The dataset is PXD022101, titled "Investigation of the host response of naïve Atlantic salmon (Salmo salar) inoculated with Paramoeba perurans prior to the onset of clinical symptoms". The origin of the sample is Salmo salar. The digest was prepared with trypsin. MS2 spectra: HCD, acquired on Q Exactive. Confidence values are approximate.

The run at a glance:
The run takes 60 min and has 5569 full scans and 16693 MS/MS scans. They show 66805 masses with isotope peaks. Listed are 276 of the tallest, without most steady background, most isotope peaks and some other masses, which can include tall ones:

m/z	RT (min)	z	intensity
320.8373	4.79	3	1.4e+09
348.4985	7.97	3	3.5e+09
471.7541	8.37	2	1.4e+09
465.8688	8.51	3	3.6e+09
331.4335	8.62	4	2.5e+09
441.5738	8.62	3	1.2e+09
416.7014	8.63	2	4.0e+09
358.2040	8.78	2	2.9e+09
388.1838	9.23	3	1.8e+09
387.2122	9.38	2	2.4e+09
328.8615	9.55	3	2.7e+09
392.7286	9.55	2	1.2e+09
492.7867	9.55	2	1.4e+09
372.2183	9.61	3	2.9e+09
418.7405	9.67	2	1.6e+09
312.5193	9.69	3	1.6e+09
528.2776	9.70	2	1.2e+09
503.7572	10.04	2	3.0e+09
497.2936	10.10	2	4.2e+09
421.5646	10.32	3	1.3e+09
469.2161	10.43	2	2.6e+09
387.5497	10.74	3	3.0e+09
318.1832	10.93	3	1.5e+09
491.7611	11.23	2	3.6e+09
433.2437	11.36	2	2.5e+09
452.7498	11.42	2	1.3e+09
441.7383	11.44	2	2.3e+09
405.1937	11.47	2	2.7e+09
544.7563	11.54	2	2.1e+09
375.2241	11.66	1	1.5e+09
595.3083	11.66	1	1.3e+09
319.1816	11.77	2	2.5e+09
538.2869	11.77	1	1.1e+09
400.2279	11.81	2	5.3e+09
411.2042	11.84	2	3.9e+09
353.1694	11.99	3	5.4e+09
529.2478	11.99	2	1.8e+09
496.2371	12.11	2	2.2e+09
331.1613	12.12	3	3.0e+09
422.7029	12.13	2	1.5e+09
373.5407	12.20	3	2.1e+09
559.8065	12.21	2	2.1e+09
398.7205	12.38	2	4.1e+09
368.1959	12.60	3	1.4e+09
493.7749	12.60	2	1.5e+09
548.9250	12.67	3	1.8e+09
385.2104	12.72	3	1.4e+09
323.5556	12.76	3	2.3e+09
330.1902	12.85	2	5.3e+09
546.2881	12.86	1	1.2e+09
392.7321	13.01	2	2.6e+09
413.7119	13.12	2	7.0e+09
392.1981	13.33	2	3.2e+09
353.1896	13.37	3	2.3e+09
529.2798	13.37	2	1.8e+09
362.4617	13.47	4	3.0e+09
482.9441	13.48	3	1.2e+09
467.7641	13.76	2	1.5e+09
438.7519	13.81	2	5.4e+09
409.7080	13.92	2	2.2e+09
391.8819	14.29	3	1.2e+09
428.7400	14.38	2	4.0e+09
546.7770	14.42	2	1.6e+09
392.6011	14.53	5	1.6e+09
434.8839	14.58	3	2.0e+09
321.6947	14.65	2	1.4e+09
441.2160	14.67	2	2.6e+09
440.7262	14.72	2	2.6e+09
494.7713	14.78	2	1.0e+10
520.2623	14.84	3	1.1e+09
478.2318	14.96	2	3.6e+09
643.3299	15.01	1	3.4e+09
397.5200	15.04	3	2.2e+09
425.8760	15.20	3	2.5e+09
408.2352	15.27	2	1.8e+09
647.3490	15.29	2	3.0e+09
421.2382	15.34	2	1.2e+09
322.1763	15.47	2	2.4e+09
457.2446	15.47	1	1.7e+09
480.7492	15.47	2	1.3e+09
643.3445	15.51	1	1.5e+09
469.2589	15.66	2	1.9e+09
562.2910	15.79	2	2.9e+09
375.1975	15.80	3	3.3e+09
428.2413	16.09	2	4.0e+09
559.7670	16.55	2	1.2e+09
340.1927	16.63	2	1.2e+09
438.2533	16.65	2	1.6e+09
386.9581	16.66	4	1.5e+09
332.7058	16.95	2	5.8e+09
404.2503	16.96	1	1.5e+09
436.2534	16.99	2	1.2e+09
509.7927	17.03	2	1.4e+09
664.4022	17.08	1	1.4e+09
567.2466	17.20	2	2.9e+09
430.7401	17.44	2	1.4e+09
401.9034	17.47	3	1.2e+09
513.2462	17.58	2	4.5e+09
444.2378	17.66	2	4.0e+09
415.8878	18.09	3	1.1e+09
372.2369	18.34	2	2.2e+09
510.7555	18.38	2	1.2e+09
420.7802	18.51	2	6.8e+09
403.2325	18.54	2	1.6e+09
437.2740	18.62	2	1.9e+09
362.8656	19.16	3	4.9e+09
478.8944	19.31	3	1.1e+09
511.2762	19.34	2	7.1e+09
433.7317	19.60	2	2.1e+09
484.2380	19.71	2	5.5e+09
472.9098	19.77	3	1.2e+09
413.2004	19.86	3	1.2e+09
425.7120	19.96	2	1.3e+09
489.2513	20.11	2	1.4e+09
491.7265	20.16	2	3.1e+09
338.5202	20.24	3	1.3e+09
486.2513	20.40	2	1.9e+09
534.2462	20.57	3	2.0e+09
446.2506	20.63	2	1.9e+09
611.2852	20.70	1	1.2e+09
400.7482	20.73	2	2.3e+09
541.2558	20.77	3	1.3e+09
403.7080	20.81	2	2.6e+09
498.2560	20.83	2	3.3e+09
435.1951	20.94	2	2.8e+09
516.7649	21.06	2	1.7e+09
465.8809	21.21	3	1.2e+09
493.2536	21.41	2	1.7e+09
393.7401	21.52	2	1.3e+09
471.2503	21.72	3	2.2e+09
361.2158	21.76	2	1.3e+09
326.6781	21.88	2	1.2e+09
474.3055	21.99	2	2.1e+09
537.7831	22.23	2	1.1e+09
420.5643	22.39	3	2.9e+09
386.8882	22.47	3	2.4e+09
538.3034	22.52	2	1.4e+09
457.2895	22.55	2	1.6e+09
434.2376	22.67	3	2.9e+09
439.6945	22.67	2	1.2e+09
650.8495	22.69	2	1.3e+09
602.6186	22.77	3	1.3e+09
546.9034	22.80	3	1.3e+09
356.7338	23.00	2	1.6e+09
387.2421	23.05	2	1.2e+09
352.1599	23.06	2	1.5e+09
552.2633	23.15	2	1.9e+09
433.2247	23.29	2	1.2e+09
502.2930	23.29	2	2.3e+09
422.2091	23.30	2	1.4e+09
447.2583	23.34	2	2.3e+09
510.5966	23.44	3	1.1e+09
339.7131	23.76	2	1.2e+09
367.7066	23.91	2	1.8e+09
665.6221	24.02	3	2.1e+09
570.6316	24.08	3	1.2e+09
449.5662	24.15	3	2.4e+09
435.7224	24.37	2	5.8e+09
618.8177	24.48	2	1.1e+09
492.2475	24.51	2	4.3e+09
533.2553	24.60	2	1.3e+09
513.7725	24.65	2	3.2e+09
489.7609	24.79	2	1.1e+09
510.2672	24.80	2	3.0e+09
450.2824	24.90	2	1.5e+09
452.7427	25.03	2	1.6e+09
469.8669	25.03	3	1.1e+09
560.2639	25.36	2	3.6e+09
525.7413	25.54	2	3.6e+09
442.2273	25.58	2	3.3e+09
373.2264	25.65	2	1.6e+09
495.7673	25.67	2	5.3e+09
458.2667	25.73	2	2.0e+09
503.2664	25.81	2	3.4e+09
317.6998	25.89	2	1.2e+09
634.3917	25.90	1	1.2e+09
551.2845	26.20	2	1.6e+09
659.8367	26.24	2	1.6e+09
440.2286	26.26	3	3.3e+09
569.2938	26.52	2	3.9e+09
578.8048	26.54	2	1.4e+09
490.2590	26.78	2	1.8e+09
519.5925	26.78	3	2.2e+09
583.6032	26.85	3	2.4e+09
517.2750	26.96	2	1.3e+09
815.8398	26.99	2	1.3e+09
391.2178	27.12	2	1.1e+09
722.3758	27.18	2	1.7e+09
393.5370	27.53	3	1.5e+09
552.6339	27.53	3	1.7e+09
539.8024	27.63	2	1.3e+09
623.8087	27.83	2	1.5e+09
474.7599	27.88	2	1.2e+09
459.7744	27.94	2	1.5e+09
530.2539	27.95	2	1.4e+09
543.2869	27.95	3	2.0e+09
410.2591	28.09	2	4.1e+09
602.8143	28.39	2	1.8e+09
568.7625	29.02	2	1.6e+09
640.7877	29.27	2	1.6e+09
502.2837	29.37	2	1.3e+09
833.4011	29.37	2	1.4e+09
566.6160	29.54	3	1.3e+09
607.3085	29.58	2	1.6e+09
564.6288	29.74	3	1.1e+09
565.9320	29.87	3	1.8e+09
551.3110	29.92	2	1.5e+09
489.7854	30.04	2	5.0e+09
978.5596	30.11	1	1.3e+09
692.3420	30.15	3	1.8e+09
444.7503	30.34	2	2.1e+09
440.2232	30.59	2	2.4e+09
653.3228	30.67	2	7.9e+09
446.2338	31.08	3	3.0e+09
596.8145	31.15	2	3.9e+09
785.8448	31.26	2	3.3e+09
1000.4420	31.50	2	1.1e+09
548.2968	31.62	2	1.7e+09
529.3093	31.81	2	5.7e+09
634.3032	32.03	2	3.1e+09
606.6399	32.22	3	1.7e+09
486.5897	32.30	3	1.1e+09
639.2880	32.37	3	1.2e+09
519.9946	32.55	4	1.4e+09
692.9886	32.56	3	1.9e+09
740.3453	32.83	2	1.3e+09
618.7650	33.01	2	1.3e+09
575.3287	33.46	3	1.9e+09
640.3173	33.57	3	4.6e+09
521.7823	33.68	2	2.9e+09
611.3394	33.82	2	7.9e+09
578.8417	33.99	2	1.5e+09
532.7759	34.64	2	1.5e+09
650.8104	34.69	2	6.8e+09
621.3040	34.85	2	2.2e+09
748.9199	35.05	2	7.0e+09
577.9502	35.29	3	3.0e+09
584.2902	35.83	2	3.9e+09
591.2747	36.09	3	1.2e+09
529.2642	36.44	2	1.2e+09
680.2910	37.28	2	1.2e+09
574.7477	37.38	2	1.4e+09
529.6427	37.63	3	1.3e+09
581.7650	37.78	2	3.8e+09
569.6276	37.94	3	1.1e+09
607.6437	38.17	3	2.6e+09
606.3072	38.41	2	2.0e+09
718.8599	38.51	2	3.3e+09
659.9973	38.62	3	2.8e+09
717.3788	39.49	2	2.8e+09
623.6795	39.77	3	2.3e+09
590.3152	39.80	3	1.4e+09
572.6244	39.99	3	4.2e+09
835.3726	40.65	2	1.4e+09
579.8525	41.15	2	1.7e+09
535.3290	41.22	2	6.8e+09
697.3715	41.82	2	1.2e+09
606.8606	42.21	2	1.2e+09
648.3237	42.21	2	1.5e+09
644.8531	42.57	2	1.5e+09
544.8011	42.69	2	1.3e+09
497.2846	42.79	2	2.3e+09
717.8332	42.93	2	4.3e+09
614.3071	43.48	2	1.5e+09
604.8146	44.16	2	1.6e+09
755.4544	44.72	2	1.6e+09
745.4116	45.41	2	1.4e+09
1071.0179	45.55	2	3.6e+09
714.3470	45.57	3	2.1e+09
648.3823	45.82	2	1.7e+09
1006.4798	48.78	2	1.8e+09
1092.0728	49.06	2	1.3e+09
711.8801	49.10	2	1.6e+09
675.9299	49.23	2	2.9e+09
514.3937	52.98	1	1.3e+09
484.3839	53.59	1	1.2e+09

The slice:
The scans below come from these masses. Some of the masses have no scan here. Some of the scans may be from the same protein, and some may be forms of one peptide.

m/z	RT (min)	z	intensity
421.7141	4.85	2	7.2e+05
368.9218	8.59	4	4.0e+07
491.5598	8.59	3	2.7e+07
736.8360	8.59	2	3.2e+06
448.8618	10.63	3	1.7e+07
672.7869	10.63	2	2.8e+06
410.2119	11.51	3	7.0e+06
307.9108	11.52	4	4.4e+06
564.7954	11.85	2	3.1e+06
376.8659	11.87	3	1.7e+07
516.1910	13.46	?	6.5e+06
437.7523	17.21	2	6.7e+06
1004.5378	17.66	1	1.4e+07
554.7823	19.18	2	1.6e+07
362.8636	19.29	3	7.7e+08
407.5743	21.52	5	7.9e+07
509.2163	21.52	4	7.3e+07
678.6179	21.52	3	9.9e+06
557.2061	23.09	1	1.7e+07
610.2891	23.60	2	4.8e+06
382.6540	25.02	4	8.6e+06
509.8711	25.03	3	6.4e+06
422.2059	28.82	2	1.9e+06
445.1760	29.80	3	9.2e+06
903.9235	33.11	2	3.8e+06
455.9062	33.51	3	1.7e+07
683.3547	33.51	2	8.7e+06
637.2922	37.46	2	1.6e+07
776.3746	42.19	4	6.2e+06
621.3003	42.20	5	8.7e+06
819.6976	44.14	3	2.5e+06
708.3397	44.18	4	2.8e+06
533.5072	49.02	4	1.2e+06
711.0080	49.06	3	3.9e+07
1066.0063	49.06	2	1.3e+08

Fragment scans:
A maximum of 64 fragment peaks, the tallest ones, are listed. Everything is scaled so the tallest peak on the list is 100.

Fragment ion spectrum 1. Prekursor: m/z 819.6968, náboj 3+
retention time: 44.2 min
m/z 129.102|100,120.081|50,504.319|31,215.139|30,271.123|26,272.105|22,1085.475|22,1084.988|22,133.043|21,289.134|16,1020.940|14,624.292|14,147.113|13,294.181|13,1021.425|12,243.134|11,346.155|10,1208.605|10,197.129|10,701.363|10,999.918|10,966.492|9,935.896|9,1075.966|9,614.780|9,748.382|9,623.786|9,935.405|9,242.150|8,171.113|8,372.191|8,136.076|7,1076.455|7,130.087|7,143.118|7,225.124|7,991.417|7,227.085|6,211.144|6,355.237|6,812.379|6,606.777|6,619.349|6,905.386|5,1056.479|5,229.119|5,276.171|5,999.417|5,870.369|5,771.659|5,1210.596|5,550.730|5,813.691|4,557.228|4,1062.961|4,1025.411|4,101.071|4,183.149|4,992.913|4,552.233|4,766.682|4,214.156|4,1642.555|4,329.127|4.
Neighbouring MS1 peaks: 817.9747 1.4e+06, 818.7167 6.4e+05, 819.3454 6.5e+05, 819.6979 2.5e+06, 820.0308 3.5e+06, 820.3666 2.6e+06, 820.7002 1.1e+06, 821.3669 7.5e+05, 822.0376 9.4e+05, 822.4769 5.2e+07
Proposed peptide: C[+57.0215]KGLEMDAVAVTEEGQPYFFK + a calcium ion in place of two protons (+37.947 Da) (site open)
P(correct): 40%
Fragment ions: y1-H2O 129.102, Imm-F 120.081, b2-H2O 271.123, b2-NH3 272.105, y19^2 1084.988, a1 133.043, b2 289.134, y1 147.113, y2 294.181, b3 346.155, y5 701.363, y17^2 999.918, y19-H2O^2 1075.966, y16^2 935.405, AVA internal 242.150, Imm-Y 136.076, y19-NH3^2 1076.455, y1-NH3 130.087, y17-NH3^2 991.417, y14^2 812.379, b8 905.386, y18^2 1056.479, y2-H2O 276.171, parent-H2O^3 813.691, Imm-Q 101.071, b3-NH3 329.127

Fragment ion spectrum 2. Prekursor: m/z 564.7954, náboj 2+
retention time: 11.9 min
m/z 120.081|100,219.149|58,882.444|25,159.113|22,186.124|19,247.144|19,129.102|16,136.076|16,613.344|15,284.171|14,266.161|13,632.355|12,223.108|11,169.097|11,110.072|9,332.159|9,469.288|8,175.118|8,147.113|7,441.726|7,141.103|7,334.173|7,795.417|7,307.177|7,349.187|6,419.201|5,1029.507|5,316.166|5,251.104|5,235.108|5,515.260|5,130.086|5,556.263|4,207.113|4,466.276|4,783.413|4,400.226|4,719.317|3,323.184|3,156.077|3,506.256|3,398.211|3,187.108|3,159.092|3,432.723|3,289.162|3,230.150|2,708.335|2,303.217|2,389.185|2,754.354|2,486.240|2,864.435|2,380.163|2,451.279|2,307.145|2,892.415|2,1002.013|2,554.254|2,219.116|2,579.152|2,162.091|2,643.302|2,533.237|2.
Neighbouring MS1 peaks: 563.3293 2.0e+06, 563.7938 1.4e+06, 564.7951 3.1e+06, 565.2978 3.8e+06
Proposed peptide: VFSYYK[+57.0215]HK
P(correct): 75%
Fragment ions: Imm-F 120.081, a2 219.149, y6 882.444, b2 247.144, y1-H2O 129.102, Imm-Y 136.076, y2 284.171, y2-H2O 266.161, y4 632.355, SY-CO internal 223.108, Imm-H 110.072, y3 469.288, y1 147.113, y6^2 441.726, b3 334.173, y5 795.417, YK[+57.0215] internal 349.187, y7 1029.507, b3-H2O 316.166, SY internal 251.104, FS internal 235.108, y7^2 515.260, y1-NH3 130.086, FS-CO internal 207.113, K[+57.0215]H internal 323.184, y7-H2O^2 506.256, y5^2 398.211, y6-H2O^2 432.723, y6-H2O 864.435, y3-H2O 451.279

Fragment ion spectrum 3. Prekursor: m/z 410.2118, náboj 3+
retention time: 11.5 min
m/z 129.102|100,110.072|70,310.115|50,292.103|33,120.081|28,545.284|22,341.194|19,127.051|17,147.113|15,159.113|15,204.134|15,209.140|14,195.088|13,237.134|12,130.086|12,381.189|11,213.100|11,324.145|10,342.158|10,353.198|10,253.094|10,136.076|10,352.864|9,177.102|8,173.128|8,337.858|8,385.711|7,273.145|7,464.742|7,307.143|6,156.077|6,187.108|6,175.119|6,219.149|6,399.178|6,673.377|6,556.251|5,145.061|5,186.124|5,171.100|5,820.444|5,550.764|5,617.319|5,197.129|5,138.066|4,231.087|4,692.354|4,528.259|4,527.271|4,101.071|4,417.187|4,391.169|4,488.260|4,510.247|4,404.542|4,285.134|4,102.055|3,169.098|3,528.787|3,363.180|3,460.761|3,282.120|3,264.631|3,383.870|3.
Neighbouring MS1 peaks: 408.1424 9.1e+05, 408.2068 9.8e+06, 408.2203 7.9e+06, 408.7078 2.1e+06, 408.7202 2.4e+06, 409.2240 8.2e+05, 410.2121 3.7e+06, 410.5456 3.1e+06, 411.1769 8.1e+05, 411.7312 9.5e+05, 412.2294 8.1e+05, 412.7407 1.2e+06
Proposed peptide: GDHVFKGFHGK
P(correct): 99%
Fragment ions: y1-H2O 129.102, Imm-H 110.072, b3 310.115, b3-H2O 292.103, Imm-F 120.081, y5 545.284, y3 341.194, y1 147.113, y2 204.134, HV-CO internal 209.140, HG internal 195.088, HV internal 237.134, y1-NH3 130.086, GFH internal 342.158, y9^3 13C 353.198, DH internal 253.094, y9^3 352.864, y5^2 273.145, y2-NH3 187.108, GFHG internal 399.178, y6 673.377, b5 556.251, a2 145.061, y2-H2O 186.124, y3^2 171.100, y7 820.444, y5-NH3 528.259, b4-H2O 391.169, y4 488.260, FH internal 285.134, y9^2 528.787, a3 282.120, y5-NH3^2 264.631

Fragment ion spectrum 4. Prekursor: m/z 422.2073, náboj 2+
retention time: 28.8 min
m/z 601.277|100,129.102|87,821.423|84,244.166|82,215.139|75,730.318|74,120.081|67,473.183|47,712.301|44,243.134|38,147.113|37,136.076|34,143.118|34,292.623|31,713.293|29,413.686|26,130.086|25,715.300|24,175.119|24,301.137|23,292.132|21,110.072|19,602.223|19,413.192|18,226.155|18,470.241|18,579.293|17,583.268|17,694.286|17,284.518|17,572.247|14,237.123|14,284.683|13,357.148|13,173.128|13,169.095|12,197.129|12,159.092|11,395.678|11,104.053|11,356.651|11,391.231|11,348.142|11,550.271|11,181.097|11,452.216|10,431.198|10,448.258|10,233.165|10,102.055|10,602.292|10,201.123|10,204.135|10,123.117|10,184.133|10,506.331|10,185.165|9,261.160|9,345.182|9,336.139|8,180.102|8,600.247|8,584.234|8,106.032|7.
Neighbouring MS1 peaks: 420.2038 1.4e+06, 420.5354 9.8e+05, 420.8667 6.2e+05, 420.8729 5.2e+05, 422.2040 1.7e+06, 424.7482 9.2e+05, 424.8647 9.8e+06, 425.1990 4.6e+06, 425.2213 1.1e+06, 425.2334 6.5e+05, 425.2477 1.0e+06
Proposed peptide: none found

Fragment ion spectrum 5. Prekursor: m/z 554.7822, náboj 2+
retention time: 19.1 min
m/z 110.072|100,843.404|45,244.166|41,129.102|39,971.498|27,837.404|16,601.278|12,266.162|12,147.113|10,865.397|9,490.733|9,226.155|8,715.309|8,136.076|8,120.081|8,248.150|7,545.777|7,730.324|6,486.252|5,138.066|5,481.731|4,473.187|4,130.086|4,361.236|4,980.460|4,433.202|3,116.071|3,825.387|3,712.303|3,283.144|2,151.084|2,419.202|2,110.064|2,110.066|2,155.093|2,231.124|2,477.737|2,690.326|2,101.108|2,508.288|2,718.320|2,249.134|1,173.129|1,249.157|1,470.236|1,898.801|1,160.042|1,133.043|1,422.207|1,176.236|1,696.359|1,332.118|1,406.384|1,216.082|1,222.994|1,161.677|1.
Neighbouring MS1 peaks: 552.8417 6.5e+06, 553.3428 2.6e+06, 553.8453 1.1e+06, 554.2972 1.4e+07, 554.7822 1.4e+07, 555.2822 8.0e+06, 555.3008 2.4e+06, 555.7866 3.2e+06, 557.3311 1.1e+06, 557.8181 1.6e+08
Proposed peptide: no peptide assigned

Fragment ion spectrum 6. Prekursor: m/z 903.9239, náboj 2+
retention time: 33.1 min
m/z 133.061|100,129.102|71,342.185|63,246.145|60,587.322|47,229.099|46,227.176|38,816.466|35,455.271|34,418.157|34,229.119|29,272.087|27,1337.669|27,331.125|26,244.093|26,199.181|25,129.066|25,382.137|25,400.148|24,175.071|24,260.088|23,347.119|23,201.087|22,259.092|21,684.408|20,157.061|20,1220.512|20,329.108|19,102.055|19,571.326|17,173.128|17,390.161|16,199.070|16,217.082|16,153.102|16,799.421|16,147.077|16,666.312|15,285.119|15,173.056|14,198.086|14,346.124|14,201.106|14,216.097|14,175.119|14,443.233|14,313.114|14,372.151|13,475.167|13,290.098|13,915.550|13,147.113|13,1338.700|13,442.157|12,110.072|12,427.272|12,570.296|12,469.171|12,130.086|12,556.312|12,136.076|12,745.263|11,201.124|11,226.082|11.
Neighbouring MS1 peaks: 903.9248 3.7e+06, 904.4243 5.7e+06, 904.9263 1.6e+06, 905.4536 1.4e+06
Proposed peptide: SSDGASEEEVKTPMLLN
P(correct): 99%
Fragment ions: y1 133.061, PML internal 342.185, y2 246.145, y5 587.322, y7 816.466, PMLL internal 455.271, b5 418.157, y2-NH3 229.119, b3-H2O 272.087, SDGA internal 331.125, DGA internal 244.093, b5-H2O 400.148, b2 175.071, SDG internal 260.088, b4 347.119, b2-H2O 157.061, b4-H2O 329.108, Imm-E 102.055, a5 390.161, a2 147.077, GAS-H2O internal 198.086, SEE internal 346.124, GAS internal 216.097, TPML internal 443.233, SEEE internal 475.167, b3 290.098, y5-NH3 570.296, b8-H2O 745.263

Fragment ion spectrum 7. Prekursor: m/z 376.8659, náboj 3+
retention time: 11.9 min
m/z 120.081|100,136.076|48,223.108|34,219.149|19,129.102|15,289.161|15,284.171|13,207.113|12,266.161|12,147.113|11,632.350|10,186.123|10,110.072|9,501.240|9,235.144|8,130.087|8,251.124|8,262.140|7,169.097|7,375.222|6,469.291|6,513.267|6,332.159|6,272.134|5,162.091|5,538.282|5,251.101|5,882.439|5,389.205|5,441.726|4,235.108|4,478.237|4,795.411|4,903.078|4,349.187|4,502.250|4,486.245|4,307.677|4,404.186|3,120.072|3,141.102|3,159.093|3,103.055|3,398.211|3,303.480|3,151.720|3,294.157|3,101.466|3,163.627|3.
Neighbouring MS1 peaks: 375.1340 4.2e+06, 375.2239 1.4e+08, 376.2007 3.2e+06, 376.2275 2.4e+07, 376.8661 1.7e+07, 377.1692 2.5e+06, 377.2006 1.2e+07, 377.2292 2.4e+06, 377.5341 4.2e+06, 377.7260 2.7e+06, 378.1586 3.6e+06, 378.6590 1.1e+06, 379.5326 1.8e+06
Proposed peptide: VFSYYK[+57.0215]HK
P(correct): 75%
Fragment ions: Imm-F 120.081, Imm-Y 136.076, SY-CO internal 223.108, a2 219.149, y1-H2O 129.102, y2 284.171, FS-CO internal 207.113, y2-H2O 266.161, y1 147.113, y4 632.350, Imm-H 110.072, y3^2 235.144, y1-NH3 130.087, y3 469.291, SY internal 251.101, y6 882.439, y6^2 441.726, FS internal 235.108, y5 795.411, YK[+57.0215] internal 349.187, YK[+57.0215]H internal 486.245, y5^2 398.211

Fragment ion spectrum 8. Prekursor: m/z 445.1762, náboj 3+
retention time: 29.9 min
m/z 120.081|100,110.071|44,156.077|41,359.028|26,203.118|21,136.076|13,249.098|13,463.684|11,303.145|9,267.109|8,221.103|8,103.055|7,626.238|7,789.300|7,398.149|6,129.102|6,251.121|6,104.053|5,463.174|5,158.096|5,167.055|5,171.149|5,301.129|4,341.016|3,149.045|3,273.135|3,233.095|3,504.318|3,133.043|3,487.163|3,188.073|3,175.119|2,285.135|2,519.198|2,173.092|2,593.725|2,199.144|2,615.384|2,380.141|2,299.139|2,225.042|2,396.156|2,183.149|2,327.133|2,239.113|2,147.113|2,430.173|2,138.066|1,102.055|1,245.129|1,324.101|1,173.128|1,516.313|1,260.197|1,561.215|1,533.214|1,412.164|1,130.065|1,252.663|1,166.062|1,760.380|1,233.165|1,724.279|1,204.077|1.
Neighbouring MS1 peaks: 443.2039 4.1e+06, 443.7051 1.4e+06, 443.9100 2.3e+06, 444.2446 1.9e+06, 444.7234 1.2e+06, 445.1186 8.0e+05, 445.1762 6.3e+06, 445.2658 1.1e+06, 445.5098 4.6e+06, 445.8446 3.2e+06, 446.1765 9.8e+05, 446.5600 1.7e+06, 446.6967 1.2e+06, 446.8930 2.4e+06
Proposed peptide: FMEHYYC[+57.0215]FH
P(correct): 99%
Fragment ions: Imm-F 120.081, Imm-H 110.071, y1 156.077, Imm-Y 136.076, EH-H2O internal 249.098, y6^2 463.684, y2 303.145, EH internal 267.109, y4 626.238, y5 789.300, MEH internal 398.149, a2 251.121, Imm-M 104.053, y3 463.174, HY internal 301.129, HY-CO internal 273.135, Imm-C(cam) 133.043, YYC[+57.0215] internal 487.163, y2-H2O 285.135, y7-H2O^2 519.198, y8^2 593.725, MEH-H2O internal 380.141, YY-CO internal 299.139, YY internal 327.133, EH-CO internal 239.113, EHY internal 430.173, y1-H2O 138.066, Imm-E 102.055, YC[+57.0215] internal 324.101, MEHY internal 561.215, EHY-H2O internal 412.164

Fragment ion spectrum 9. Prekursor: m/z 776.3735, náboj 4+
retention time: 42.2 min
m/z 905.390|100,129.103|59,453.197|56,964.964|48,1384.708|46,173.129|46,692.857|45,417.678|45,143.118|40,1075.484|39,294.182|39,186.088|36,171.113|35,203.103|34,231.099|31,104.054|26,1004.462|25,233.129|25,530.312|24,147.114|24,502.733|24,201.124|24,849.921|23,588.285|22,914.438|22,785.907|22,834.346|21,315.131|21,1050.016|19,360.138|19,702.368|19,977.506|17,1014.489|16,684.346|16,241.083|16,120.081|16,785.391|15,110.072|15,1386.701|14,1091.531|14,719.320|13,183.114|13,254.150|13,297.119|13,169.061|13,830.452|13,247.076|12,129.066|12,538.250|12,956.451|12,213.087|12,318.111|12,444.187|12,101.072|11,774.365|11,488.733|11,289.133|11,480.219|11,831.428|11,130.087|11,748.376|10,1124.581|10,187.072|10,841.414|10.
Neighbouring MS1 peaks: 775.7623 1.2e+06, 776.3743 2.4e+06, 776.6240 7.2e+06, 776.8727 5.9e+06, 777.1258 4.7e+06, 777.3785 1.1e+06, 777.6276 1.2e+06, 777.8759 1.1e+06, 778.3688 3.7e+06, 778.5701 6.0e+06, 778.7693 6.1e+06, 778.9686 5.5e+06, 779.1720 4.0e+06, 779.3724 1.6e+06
Proposed peptide: C[+57.0215]KGLEMDAVAVTEEGQPYFFKGDHVFK
P(correct): 99%
Fragment ions: b8 905.390, y1-H2O 129.103, b8^2 453.197, y16^2 964.964, y11 1384.708, VT-CO internal 173.129, y11^2 692.857, b7^2 417.678, GL-CO internal 143.118, b10 1075.484, y2 294.182, GQ internal 186.088, GL internal 171.113, TE-CO internal 203.103, TE internal 231.099, Imm-M 104.054, b9 1004.462, y4 530.312, y1 147.114, b9^2 502.733, VT internal 201.124, y14^2 849.921, b5 588.285, y15^2 914.438, b7 834.346, EGQ internal 315.131, y18^2 1050.016, TEE internal 360.138, y6 702.368, y8 977.506, y17^2 1014.489, y6-H2O 684.346, Imm-F 120.081, y13^2 785.391, Imm-H 110.072, b6 719.320, VT-H2O internal 183.114, EGQ-H2O internal 297.119, y7 830.452, MD internal 247.076, b10^2 538.250, y16-NH3^2 956.451, TE-H2O internal 213.087, MDA internal 318.111, b8-H2O^2 444.187, Imm-Q 101.072, b2 289.133, y1-NH3 130.087, y12-NH3^2 748.376, y9 1124.581, DA internal 187.072, y14-NH3^2 841.414

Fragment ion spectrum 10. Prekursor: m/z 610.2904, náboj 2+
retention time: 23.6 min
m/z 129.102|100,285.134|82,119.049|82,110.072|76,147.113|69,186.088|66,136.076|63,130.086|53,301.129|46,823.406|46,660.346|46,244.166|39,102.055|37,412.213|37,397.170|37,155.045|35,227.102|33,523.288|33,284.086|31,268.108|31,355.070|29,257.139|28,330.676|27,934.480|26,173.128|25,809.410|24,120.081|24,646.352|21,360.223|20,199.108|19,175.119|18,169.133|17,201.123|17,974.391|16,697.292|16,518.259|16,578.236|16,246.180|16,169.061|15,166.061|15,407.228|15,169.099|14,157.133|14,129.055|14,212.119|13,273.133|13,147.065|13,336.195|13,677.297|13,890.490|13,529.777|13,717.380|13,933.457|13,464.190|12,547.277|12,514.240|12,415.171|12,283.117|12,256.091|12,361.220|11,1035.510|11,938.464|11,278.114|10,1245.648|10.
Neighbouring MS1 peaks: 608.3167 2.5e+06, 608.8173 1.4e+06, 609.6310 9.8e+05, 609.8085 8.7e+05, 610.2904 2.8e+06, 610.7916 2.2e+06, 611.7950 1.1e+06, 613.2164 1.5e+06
Proposed peptide: GD[-18.0106]EIYHYNVK
P(correct): 85%
Fragment ions: y1-H2O 129.102, Imm-H 110.072, y1 147.113, Imm-Y 136.076, y1-NH3 130.086, y6 823.406, y5 660.346, Imm-E 102.055, b4 397.170, b2 155.045, y4 523.288, b3 284.086, y5^2 330.676, y3 360.223, b8 974.391, b6 697.292, YHYN internal 578.236, y2 246.180, YHY internal 464.190, HYNV internal 514.240, HYN internal 415.171, a3 256.091

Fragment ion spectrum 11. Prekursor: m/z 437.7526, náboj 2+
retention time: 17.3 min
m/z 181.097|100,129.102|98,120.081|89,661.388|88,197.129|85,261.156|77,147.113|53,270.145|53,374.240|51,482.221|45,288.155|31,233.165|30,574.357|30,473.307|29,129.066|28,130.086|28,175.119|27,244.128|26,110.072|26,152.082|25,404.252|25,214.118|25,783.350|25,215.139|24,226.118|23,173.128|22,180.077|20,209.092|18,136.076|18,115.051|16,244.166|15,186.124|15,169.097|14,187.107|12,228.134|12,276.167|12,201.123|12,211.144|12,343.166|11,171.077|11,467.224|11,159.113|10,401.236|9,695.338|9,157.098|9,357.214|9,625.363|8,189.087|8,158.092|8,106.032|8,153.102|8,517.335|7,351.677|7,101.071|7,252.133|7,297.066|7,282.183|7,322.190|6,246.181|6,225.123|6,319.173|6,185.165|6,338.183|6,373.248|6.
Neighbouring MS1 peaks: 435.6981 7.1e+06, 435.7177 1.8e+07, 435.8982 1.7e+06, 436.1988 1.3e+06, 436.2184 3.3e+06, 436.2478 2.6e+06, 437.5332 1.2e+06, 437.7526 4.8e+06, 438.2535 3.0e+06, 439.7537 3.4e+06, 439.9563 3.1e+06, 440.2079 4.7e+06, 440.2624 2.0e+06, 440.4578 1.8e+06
Proposed peptide: GGVSTVLNK
P(correct): 99%
Fragment ions: y1-H2O 129.102, y6 661.388, y2 261.156, y1 147.113, VST-H2O internal 270.145, y3 374.240, VST internal 288.155, y5 574.357, y4 473.307, y1-NH3 130.086, y2-NH3 244.128, b3 214.118, b2 115.051, a3 186.124, STVL internal 401.236, y3-NH3 357.214, y6-H2O^2 322.190

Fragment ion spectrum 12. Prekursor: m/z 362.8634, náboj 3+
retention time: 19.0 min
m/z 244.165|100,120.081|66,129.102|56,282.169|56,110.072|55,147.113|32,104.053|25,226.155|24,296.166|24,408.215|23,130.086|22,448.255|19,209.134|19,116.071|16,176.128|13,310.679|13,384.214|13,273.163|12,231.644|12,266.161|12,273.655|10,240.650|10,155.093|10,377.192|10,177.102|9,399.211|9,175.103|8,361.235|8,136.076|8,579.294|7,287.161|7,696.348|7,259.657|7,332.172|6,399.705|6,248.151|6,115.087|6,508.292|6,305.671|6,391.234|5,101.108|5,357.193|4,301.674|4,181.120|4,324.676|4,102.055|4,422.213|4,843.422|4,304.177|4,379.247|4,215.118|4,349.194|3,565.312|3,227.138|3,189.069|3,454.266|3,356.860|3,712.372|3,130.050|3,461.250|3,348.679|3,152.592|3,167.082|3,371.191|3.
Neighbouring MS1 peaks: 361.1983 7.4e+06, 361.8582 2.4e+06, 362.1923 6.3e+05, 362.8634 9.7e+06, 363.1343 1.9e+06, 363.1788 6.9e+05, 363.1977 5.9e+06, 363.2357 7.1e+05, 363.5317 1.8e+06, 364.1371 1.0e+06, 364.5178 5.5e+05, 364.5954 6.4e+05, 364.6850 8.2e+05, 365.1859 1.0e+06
Proposed peptide: HKLEMGFPK
P(correct): 99%
Fragment ions: y2 244.165, Imm-F 120.081, y1-H2O 129.102, Imm-H 110.072, y1 147.113, Imm-M 104.053, y2-H2O 226.155, y1-NH3 130.086, y4 448.255, b2 266.161, b3-H2O 361.235, y5 579.294, b6 696.348, b2-H2O 248.151, b4 508.292, y3 391.234, Imm-K 101.108, b3-H2O^2 181.120, Imm-E 102.055, b7^2 422.213, b7 843.422, b3 379.247, y2-NH3 227.138, MG internal 189.069, parent-H2O^3 356.860, b6^2 348.679

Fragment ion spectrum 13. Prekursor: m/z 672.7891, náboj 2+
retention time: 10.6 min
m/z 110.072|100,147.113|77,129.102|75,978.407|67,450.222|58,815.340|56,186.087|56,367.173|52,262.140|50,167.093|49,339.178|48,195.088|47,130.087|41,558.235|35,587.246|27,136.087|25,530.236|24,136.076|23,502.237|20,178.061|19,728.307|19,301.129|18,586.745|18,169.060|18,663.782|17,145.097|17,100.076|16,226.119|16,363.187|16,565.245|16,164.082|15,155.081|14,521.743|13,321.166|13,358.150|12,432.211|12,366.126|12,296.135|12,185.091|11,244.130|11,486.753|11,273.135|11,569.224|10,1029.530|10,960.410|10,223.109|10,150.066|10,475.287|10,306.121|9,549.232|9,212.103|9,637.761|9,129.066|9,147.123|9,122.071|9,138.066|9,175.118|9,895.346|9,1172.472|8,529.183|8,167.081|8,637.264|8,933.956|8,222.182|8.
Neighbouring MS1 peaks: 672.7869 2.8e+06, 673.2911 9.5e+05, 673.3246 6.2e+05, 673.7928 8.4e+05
Proposed peptide: ATGHYSYDSTDK
P(correct): 99%
Fragment ions: Imm-H 110.072, y1 147.113, y1-H2O 129.102, y8 978.407, y4 450.222, y7 815.340, b4 367.173, y2 262.140, GH-CO internal 167.093, a4 339.178, GH internal 195.088, y1-NH3 130.087, y9^2 558.235, b5 530.236, Imm-Y 136.076, a5 502.237, y6 728.307, HY internal 301.129, y10^2 586.745, parent-H2O^2 663.782, a2 145.097, y3 363.187, y5 565.245, b2-H2O 155.081, GHY internal 358.150, y4-H2O 432.211, SYD internal 366.126, TGH internal 296.135, y2-H2O 244.130, HY-CO internal 273.135, y9-H2O^2 549.232, b3-H2O 212.103, y11^2 13C 637.761, y10 1172.472, y11^2 637.264

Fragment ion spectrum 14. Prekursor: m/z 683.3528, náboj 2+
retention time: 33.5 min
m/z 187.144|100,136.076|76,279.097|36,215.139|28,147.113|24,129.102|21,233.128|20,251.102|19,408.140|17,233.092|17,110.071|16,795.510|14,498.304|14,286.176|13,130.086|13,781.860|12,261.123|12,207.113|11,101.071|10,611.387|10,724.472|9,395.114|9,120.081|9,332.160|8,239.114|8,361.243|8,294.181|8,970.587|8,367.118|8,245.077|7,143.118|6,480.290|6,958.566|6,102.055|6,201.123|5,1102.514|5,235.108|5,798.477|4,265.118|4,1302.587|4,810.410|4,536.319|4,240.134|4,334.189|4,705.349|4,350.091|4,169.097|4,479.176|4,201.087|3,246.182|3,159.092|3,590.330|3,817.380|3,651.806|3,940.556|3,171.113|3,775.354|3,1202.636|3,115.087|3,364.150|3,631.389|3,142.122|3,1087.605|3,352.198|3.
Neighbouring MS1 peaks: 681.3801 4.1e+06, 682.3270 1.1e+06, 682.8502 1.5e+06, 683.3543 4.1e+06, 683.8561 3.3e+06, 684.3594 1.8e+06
Proposed peptide: YDEYALIHTIK
P(correct): 99%
Fragment ions: Imm-Y 136.076, b2 279.097, y1 147.113, y1-H2O 129.102, a2 251.102, b3 408.140, Imm-H 110.071, y7 795.510, y4 498.304, y1-NH3 130.086, y5 611.387, y6 724.472, y3 361.243, y4-H2O 480.290, y8 958.566, Imm-E 102.055, IHT-H2O internal 334.189, DEYA internal 479.176, y8-H2O 940.556, y10 1202.636, EYA internal 364.150, y9 1087.605, IHT internal 352.198

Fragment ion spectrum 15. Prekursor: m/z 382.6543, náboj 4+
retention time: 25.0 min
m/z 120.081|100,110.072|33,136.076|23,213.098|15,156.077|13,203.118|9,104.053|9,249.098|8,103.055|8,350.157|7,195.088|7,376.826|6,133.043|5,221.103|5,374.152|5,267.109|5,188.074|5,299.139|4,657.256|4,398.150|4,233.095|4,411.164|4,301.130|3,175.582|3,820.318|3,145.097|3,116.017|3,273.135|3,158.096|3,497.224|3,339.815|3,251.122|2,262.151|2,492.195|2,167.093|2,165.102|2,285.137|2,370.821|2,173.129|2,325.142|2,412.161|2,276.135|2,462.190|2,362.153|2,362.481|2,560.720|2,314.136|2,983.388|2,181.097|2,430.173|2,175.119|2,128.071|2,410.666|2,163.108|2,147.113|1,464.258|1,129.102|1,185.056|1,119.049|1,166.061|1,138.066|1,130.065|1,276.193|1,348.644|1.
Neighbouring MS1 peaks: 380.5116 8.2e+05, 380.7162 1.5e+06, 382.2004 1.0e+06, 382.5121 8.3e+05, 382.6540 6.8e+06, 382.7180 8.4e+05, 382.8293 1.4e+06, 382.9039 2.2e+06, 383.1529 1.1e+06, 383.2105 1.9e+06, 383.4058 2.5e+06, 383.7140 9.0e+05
Compared with scan 8, this peptide measures about 194.08 Da heavier. Recurring here: scan 8's y1. Shifted by that mass, divided by the ion's charge: scan 8's y2 to 497.224 (y4 here), y3 to 657.256 (y5 here), y4 to 820.318 (y6 here), y5 to 983.388 (y7 here), y6^2 to 560.720 (y8^2 here).
Proposed peptide: FMEHYYC[+57.0215]FHGH
P(correct): 99%
Fragment ions: Imm-F 120.081, Imm-H 110.072, Imm-Y 136.076, y2 213.098, y1 156.077, Imm-M 104.053, EH-H2O internal 249.098, y3 350.157, y2-H2O 195.088, Imm-C(cam) 133.043, y8^3 374.152, EH internal 267.109, y5 657.256, MEH internal 398.150, HY internal 301.130, y3^2 175.582, y6 820.318, HY-CO internal 273.135, y4 497.224, a2 251.122, y7^2 492.195, FH internal 285.137, EHY-H2O internal 412.161, y8^2 560.720, y7 983.388, EHY internal 430.173, y6^2 410.666, y1-H2O 138.066

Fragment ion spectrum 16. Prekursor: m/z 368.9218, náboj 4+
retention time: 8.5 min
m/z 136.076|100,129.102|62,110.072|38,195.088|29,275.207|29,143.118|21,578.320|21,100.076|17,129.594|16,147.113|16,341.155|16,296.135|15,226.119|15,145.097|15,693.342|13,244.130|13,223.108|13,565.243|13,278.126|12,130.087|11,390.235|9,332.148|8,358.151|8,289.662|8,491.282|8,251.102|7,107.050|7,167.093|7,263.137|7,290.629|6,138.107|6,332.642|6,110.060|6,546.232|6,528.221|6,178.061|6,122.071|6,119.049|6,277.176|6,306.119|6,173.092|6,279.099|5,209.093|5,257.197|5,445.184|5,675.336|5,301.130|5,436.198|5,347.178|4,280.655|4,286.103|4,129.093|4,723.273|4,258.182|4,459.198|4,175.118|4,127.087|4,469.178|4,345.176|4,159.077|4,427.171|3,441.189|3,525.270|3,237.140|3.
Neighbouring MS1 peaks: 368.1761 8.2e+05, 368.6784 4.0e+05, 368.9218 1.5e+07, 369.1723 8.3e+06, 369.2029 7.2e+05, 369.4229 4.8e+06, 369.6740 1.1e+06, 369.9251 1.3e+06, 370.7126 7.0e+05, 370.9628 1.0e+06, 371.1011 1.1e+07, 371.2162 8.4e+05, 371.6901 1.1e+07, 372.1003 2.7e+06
Against scan 13, the neutral mass is about 128.09 Da heavier. Recurring here: scan 13's y1. Shifted by that mass: that scan's y2 to 390.235 (y3 here), y3 to 491.282 (y4 here), y4 to 578.320 (y5 here), y5 to 693.342 (y6 here).
Proposed peptide: ATGHYSYDSTDKK
P(correct): 99%
Fragment ions: Imm-Y 136.076, y1-H2O 129.102, Imm-H 110.072, GH internal 195.088, y2 275.207, y5 578.320, y2-NH3^2 129.594, y1 147.113, TGH internal 296.135, a2 145.097, y6 693.342, DK internal 244.130, YS-CO internal 223.108, TGH-H2O internal 278.126, y1-NH3 130.087, y3 390.235, GHY internal 358.151, y5^2 289.662, y4 491.282, YS internal 251.102, GH-CO internal 167.093, y2^2 138.107, b2 173.092, YD internal 279.099, y2-H2O 257.197, GHYS internal 445.184, y6-H2O 675.336, HY internal 301.130, y6^2 347.178, y5-H2O^2 280.655, y2-NH3 258.182, TGHY internal 459.198, TDK internal 345.176, TG internal 159.077, y4-H2O^2 237.140

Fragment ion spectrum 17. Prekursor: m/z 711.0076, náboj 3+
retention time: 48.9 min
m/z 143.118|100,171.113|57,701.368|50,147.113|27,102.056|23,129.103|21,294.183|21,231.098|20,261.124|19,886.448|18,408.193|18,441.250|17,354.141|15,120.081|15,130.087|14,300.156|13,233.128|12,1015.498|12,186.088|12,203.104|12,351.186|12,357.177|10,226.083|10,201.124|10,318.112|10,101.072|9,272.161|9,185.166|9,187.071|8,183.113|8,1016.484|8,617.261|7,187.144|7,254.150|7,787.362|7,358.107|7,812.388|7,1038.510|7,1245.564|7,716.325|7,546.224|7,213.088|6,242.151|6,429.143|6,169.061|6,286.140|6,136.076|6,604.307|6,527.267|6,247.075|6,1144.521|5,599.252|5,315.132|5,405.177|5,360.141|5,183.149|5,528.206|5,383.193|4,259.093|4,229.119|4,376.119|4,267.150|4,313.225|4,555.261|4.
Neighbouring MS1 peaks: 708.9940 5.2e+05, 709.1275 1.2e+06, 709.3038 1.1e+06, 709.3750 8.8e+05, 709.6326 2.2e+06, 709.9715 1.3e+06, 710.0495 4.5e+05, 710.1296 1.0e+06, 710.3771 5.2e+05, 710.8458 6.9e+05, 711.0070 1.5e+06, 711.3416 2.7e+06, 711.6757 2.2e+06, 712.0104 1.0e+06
Proposed peptide: GLEMDAVAVTEEGQPYFFK
P(correct): 99%
Fragment ions: a2 143.118, b2 171.113, y5 701.368, y1 147.113, Imm-E 102.056, y1-H2O 129.103, y2 294.183, TE internal 231.098, PY internal 261.124, b9 886.448, PYF internal 408.193, y3 441.250, Imm-F 120.081, y1-NH3 130.087, b3 300.156, PY-CO internal 233.128, y8 1015.498, GQ internal 186.088, TE-CO internal 203.104, y5^2 351.186, DAVA internal 357.177, VT internal 201.124, MDA internal 318.112, Imm-Q 101.072, a3 272.161, DA internal 187.071, VT-H2O internal 183.113, b6 617.261, b8 787.362, EMD-H2O internal 358.107, y6-NH3 812.388, b12 1245.564, b7 716.325, b5 546.224, TE-H2O internal 213.088, AVA internal 242.151, DAV internal 286.140, Imm-Y 136.076, y4 604.307, MD internal 247.075, y9 1144.521, b6-H2O 599.252, EGQ internal 315.132, TEE internal 360.141, b5-H2O 528.206, EE internal 259.093, EMD internal 376.119, PYFF internal 555.261

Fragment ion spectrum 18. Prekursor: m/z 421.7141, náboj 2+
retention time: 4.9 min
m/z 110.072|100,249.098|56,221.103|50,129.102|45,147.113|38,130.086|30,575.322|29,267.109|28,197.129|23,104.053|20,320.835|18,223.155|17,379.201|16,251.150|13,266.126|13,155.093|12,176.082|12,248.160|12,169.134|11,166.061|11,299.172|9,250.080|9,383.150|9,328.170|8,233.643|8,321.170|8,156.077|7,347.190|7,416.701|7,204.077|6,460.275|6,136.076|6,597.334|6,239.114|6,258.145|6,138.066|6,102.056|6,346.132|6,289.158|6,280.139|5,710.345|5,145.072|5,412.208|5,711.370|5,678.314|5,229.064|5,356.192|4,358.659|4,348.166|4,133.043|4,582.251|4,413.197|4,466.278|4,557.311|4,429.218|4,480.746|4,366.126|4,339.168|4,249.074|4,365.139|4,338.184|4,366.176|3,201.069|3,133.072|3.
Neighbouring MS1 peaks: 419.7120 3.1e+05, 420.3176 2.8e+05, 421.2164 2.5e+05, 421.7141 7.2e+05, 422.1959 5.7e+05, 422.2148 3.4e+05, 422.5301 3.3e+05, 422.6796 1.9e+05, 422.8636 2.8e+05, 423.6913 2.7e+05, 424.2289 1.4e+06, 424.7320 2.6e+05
Proposed peptide: MNHLAEK
P(correct): 99%
Fragment ions: Imm-H 110.072, y1-H2O 129.102, y1 147.113, y1-NH3 130.086, Imm-M 104.053, y5^2 299.172, b3 383.150, y3 347.190, y4 460.275, y5 597.334, y2-H2O 258.145, Imm-E 102.056, y6 711.370, b6-H2O 678.314, b2-NH3 229.064, y6^2 356.192, parent-NH3^2 413.197, b3-NH3 366.126, b3-H2O 365.139

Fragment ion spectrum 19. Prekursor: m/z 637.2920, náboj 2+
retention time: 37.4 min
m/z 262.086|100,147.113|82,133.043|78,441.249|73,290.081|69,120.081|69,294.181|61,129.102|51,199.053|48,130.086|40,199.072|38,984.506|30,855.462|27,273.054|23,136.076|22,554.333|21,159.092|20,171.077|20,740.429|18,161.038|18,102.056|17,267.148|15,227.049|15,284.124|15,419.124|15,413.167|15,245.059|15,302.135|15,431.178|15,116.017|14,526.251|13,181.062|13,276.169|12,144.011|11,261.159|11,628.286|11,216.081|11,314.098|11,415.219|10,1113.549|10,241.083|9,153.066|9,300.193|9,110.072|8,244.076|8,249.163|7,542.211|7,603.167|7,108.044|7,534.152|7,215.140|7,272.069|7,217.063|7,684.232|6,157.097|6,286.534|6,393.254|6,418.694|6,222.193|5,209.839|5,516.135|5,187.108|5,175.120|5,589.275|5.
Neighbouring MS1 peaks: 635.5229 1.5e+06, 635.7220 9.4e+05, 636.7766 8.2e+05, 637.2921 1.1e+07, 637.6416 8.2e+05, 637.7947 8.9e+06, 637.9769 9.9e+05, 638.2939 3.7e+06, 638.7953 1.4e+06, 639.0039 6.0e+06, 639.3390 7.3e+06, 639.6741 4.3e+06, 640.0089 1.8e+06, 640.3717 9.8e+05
Proposed peptide: C[+57.0215]EEDSVIFFK
P(correct): 99%
Fragment ions: a2 262.086, y1 147.113, a1 133.043, y3 441.249, b2 290.081, Imm-F 120.081, y2 294.181, y1-H2O 129.102, y1-NH3 130.086, y8 984.506, y7 855.462, y4 554.333, y6 740.429, Imm-E 102.056, DSV-H2O internal 284.124, b3 419.124, DSV internal 302.135, EDSV internal 431.178, y2-H2O 276.169, IF internal 261.159, parent-H2O^2 628.286, DSVI internal 415.219, y9 1113.549, SVI internal 300.193, b5-H2O 603.167, b4 534.152, b2-H2O 272.069, b4-H2O 516.135, SV internal 187.108

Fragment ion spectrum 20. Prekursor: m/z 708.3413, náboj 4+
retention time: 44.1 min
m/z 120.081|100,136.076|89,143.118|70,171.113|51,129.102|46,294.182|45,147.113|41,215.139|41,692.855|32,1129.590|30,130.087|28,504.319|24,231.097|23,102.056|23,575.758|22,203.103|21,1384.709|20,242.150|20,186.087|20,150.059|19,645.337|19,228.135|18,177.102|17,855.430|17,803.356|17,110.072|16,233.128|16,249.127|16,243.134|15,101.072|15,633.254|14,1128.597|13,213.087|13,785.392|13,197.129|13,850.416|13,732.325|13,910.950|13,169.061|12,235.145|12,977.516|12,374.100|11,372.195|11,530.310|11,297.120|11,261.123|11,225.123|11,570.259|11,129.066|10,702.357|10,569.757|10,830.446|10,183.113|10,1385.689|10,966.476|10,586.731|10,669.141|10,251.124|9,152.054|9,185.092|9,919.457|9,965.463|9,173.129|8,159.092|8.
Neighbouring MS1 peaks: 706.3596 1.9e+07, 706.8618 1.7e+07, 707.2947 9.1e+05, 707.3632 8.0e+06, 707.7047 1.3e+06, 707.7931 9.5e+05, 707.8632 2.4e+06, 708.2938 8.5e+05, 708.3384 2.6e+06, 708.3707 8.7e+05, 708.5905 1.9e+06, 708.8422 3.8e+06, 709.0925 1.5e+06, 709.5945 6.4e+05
Relative to scan 9, the neutral mass is about 272.13 Da lighter. Shared peaks include that scan's y2, y4, y6, y7, y8, y11, y11^2 and y13^2. Shifted by that mass: that scan's b8 to 633.254 (b6 here), b9 to 732.325 (b7 here), b10 to 803.356 (b8 here).
Proposed peptide: GLEM[+15.9949]DAVAVTEEGQPYFFKGDHVFK
P(correct): 99%
Fragment ions: Imm-F 120.081, Imm-Y 136.076, a2 143.118, b2 171.113, y1-H2O 129.102, y2 294.182, y1 147.113, LE-CO internal 215.139, y11^2 692.855, y1-NH3 130.087, TE internal 231.097, Imm-E 102.056, TE-CO internal 203.103, y11 1384.709, AVA internal 242.150, GQ internal 186.087, y5 645.337, b8 803.356, Imm-H 110.072, PY-CO internal 233.128, LE internal 243.134, Imm-Q 101.072, b6 633.254, TE-H2O internal 213.087, y13^2 785.392, y3^2 197.129, b7 732.325, y8 977.516, y4 530.310, PY internal 261.123, LE-H2O internal 225.123, y6 702.357, y7 830.446

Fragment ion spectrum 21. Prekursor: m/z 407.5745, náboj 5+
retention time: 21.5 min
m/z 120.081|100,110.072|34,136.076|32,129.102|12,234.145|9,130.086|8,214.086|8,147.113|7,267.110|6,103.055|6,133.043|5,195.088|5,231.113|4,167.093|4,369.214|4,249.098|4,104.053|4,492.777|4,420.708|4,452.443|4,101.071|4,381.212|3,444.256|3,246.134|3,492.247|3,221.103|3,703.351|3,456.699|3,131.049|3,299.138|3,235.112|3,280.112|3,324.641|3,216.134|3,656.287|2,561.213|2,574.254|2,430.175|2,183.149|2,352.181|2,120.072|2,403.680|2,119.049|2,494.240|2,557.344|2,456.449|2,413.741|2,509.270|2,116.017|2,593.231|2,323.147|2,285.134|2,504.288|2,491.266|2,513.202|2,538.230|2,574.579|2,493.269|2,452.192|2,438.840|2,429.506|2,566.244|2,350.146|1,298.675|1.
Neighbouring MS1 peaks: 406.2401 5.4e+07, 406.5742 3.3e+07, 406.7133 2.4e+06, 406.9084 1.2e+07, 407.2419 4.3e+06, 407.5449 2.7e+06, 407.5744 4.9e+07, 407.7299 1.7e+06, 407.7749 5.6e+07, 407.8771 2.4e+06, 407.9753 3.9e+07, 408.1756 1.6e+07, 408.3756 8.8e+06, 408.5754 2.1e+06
Proposed peptide: FM[+15.9949]EHYYC[+57.0215]FHGHQFSK
P(correct): 99%
Fragment ions: Imm-F 120.081, Imm-H 110.072, Imm-Y 136.076, y1-H2O 129.102, y2 234.145, y1-NH3 130.086, y1 147.113, EH internal 267.110, Imm-C(cam) 133.043, HG internal 195.088, b2-CH4SO 231.113, HG-CO internal 167.093, EH-H2O internal 249.098, Imm-M 104.053, y7^2 420.708, Imm-Q 101.071, y3 381.212, y4-H2O^2 246.134, y4-NH3 492.247, y6 703.351, y2-H2O 216.134, b4 561.213, y9^2 574.254, y6^2 352.181, y8^2 494.240, y4 509.270, EHYY internal 593.231, GHQ internal 323.147, FH internal 285.134, y4-H2O 491.266

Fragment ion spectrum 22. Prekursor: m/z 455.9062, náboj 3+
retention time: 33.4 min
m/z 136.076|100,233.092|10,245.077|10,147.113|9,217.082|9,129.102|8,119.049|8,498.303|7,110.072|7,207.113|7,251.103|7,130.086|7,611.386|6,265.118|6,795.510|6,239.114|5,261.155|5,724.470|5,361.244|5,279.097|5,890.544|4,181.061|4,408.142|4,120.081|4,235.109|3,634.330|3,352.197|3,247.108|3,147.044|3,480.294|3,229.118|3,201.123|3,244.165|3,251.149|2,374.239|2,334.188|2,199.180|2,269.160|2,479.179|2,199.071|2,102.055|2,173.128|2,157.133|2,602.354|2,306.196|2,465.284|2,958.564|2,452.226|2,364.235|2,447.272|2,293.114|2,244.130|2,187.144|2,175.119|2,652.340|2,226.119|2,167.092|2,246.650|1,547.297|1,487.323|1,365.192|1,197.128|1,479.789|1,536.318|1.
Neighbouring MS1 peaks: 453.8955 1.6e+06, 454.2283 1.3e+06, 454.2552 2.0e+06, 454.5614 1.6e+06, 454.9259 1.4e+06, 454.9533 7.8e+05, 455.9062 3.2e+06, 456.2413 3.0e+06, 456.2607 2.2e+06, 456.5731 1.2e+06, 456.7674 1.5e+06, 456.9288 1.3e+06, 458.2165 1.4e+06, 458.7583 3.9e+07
Same neutral mass as scan 14, at another charge and at about the same time. Recurring here: that scan's b3, y1, y3, y4, y5, y6, y7 and y8.
Proposed peptide: YDEYALIHTIK
P(correct): 99%
Fragment ions: Imm-Y 136.076, DE internal 245.077, y1 147.113, DE-CO internal 217.082, y1-H2O 129.102, y4 498.303, Imm-H 110.072, YA-CO internal 207.113, a2 251.103, y1-NH3 130.086, y5 611.386, EY-CO internal 265.118, y7 795.510, HT internal 239.114, y6 724.470, y3 361.244, b2 279.097, b3 408.142, YA internal 235.109, IHT internal 352.197, y4-H2O 480.294, IH internal 251.149, IHT-H2O internal 334.188, DEYA internal 479.179, Imm-E 102.055, y5^2 306.196, LIHT internal 465.284, y8 958.564, LIH internal 364.235, EY internal 293.114, y8^2 479.789

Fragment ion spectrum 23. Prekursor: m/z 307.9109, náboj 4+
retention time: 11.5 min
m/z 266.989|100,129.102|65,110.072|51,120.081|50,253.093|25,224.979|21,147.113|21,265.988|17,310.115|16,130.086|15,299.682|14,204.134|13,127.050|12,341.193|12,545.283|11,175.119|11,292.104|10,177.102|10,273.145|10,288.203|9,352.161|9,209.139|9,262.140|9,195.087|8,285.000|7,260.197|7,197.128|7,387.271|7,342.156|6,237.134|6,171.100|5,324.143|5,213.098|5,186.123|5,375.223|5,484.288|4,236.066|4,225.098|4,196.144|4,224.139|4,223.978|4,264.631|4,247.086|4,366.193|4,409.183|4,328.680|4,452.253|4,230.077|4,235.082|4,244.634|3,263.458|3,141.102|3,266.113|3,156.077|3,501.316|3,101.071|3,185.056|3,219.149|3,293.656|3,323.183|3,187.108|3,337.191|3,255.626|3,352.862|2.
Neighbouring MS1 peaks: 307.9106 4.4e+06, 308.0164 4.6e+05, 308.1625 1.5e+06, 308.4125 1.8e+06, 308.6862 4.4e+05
Same neutral mass as scan 3, in a different charge state and at about the same time. Recurring here: scan 3's b3, y1, y2, y3, y3^2, y5, y5^2 and y9^3.
Proposed peptide: GDHVFKGFHGK
P(correct): 99%
Fragment ions: y1-H2O 129.102, Imm-H 110.072, Imm-F 120.081, y1 147.113, b3 310.115, y1-NH3 130.086, y2 204.134, y3 341.193, y5 545.283, b3-H2O 292.104, y5^2 273.145, DHV internal 352.161, GFH internal 342.156, y3^2 171.100, y2-H2O 186.123, y5-NH3^2 264.631, b4 409.183, y6-NH3^2 328.680, y4^2 244.634, y10^4 293.656, y3-H2O 323.183, y2-NH3 187.108, y6^2 337.191, y9^3 352.862

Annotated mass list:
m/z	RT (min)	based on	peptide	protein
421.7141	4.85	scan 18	MNHLAEK	LIPO
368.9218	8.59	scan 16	ATGHYSYDSTDKK	epd2
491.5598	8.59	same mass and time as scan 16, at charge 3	ATGHYSYDSTDKK	epd2
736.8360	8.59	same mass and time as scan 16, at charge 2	ATGHYSYDSTDKK	epd2
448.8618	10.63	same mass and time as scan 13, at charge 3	ATGHYSYDSTDK	epd2
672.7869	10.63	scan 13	ATGHYSYDSTDK	epd2
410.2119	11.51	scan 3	GDHVFKGFHGK	hpxa
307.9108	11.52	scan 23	GDHVFKGFHGK	hpxa
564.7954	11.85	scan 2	VFSYYK[+57.0215]HK (uncertain)	hpxa, if the peptide is right
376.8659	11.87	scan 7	VFSYYK[+57.0215]HK (uncertain)	hpxa, if the peptide is right
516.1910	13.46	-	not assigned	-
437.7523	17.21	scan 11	GGVSTVLNK	LIPO
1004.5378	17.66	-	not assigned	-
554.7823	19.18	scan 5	not assigned	-
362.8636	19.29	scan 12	HKLEMGFPK	hpxa
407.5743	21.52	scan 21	FM[+15.9949]EHYYC[+57.0215]FHGHQFSK	hpxa
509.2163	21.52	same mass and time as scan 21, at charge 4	FM[+15.9949]EHYYC[+57.0215]FHGHQFSK	hpxa
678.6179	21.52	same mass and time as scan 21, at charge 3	FM[+15.9949]EHYYC[+57.0215]FHGHQFSK	hpxa
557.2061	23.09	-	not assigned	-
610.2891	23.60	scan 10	GD[-18.0106]EIYHYNVK	hpxa
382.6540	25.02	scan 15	FMEHYYC[+57.0215]FHGH	hpxa
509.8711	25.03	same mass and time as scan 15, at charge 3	FMEHYYC[+57.0215]FHGH	hpxa
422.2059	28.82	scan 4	not assigned	-
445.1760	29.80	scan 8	FMEHYYC[+57.0215]FH	hpxa
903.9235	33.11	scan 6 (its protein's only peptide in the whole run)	SSDGASEEEVKTPMLLN	H-2 class I histocompatibility antigen, Q10 alpha chain isoform X1 (A0ABM3CVN0) (rests on one peptide)
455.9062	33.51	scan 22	YDEYALIHTIK	LIPO
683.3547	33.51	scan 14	YDEYALIHTIK	LIPO
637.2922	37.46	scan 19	C[+57.0215]EEDSVIFFK	hpxa
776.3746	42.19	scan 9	C[+57.0215]KGLEMDAVAVTEEGQPYFFKGDHVFK	hpxa
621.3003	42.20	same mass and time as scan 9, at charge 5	C[+57.0215]KGLEMDAVAVTEEGQPYFFKGDHVFK	hpxa
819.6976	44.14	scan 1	C[+57.0215]KGLEMDAVAVTEEGQPYFFK, carrying a calcium ion in place of two protons (+37.947 Da) at an undetermined site (only a guess)	hpxa, if the peptide is right
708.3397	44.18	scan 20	GLEM[+15.9949]DAVAVTEEGQPYFFKGDHVFK	hpxa
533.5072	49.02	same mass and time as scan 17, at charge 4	GLEMDAVAVTEEGQPYFFK	hpxa
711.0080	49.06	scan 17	GLEMDAVAVTEEGQPYFFK	hpxa
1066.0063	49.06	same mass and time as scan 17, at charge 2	GLEMDAVAVTEEGQPYFFK	hpxa

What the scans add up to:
- Scans 3, 8, 9, 10, 12, 15, 17, 19, 20, 21 and 23: 10 peptides of Hemopexin (hpxa, A0A1S3PQV6). These scans cover residues 52-83, 135-143, 167-186 and 207-221 of its 448 residues. Scans 1, 2 and 7 may belong here too.
- Scans 11, 14, 18 and 22: 3 peptides of Lipocalin (LIPO, B5X6W0). These scans cover residues 111-117, 144-154 and 157-165 of its 207 residues.
- Scans 13 and 16: 2 peptides of Ependymin-2 (epd2, P28772). These scans cover residues 50-62 of its 221 residues.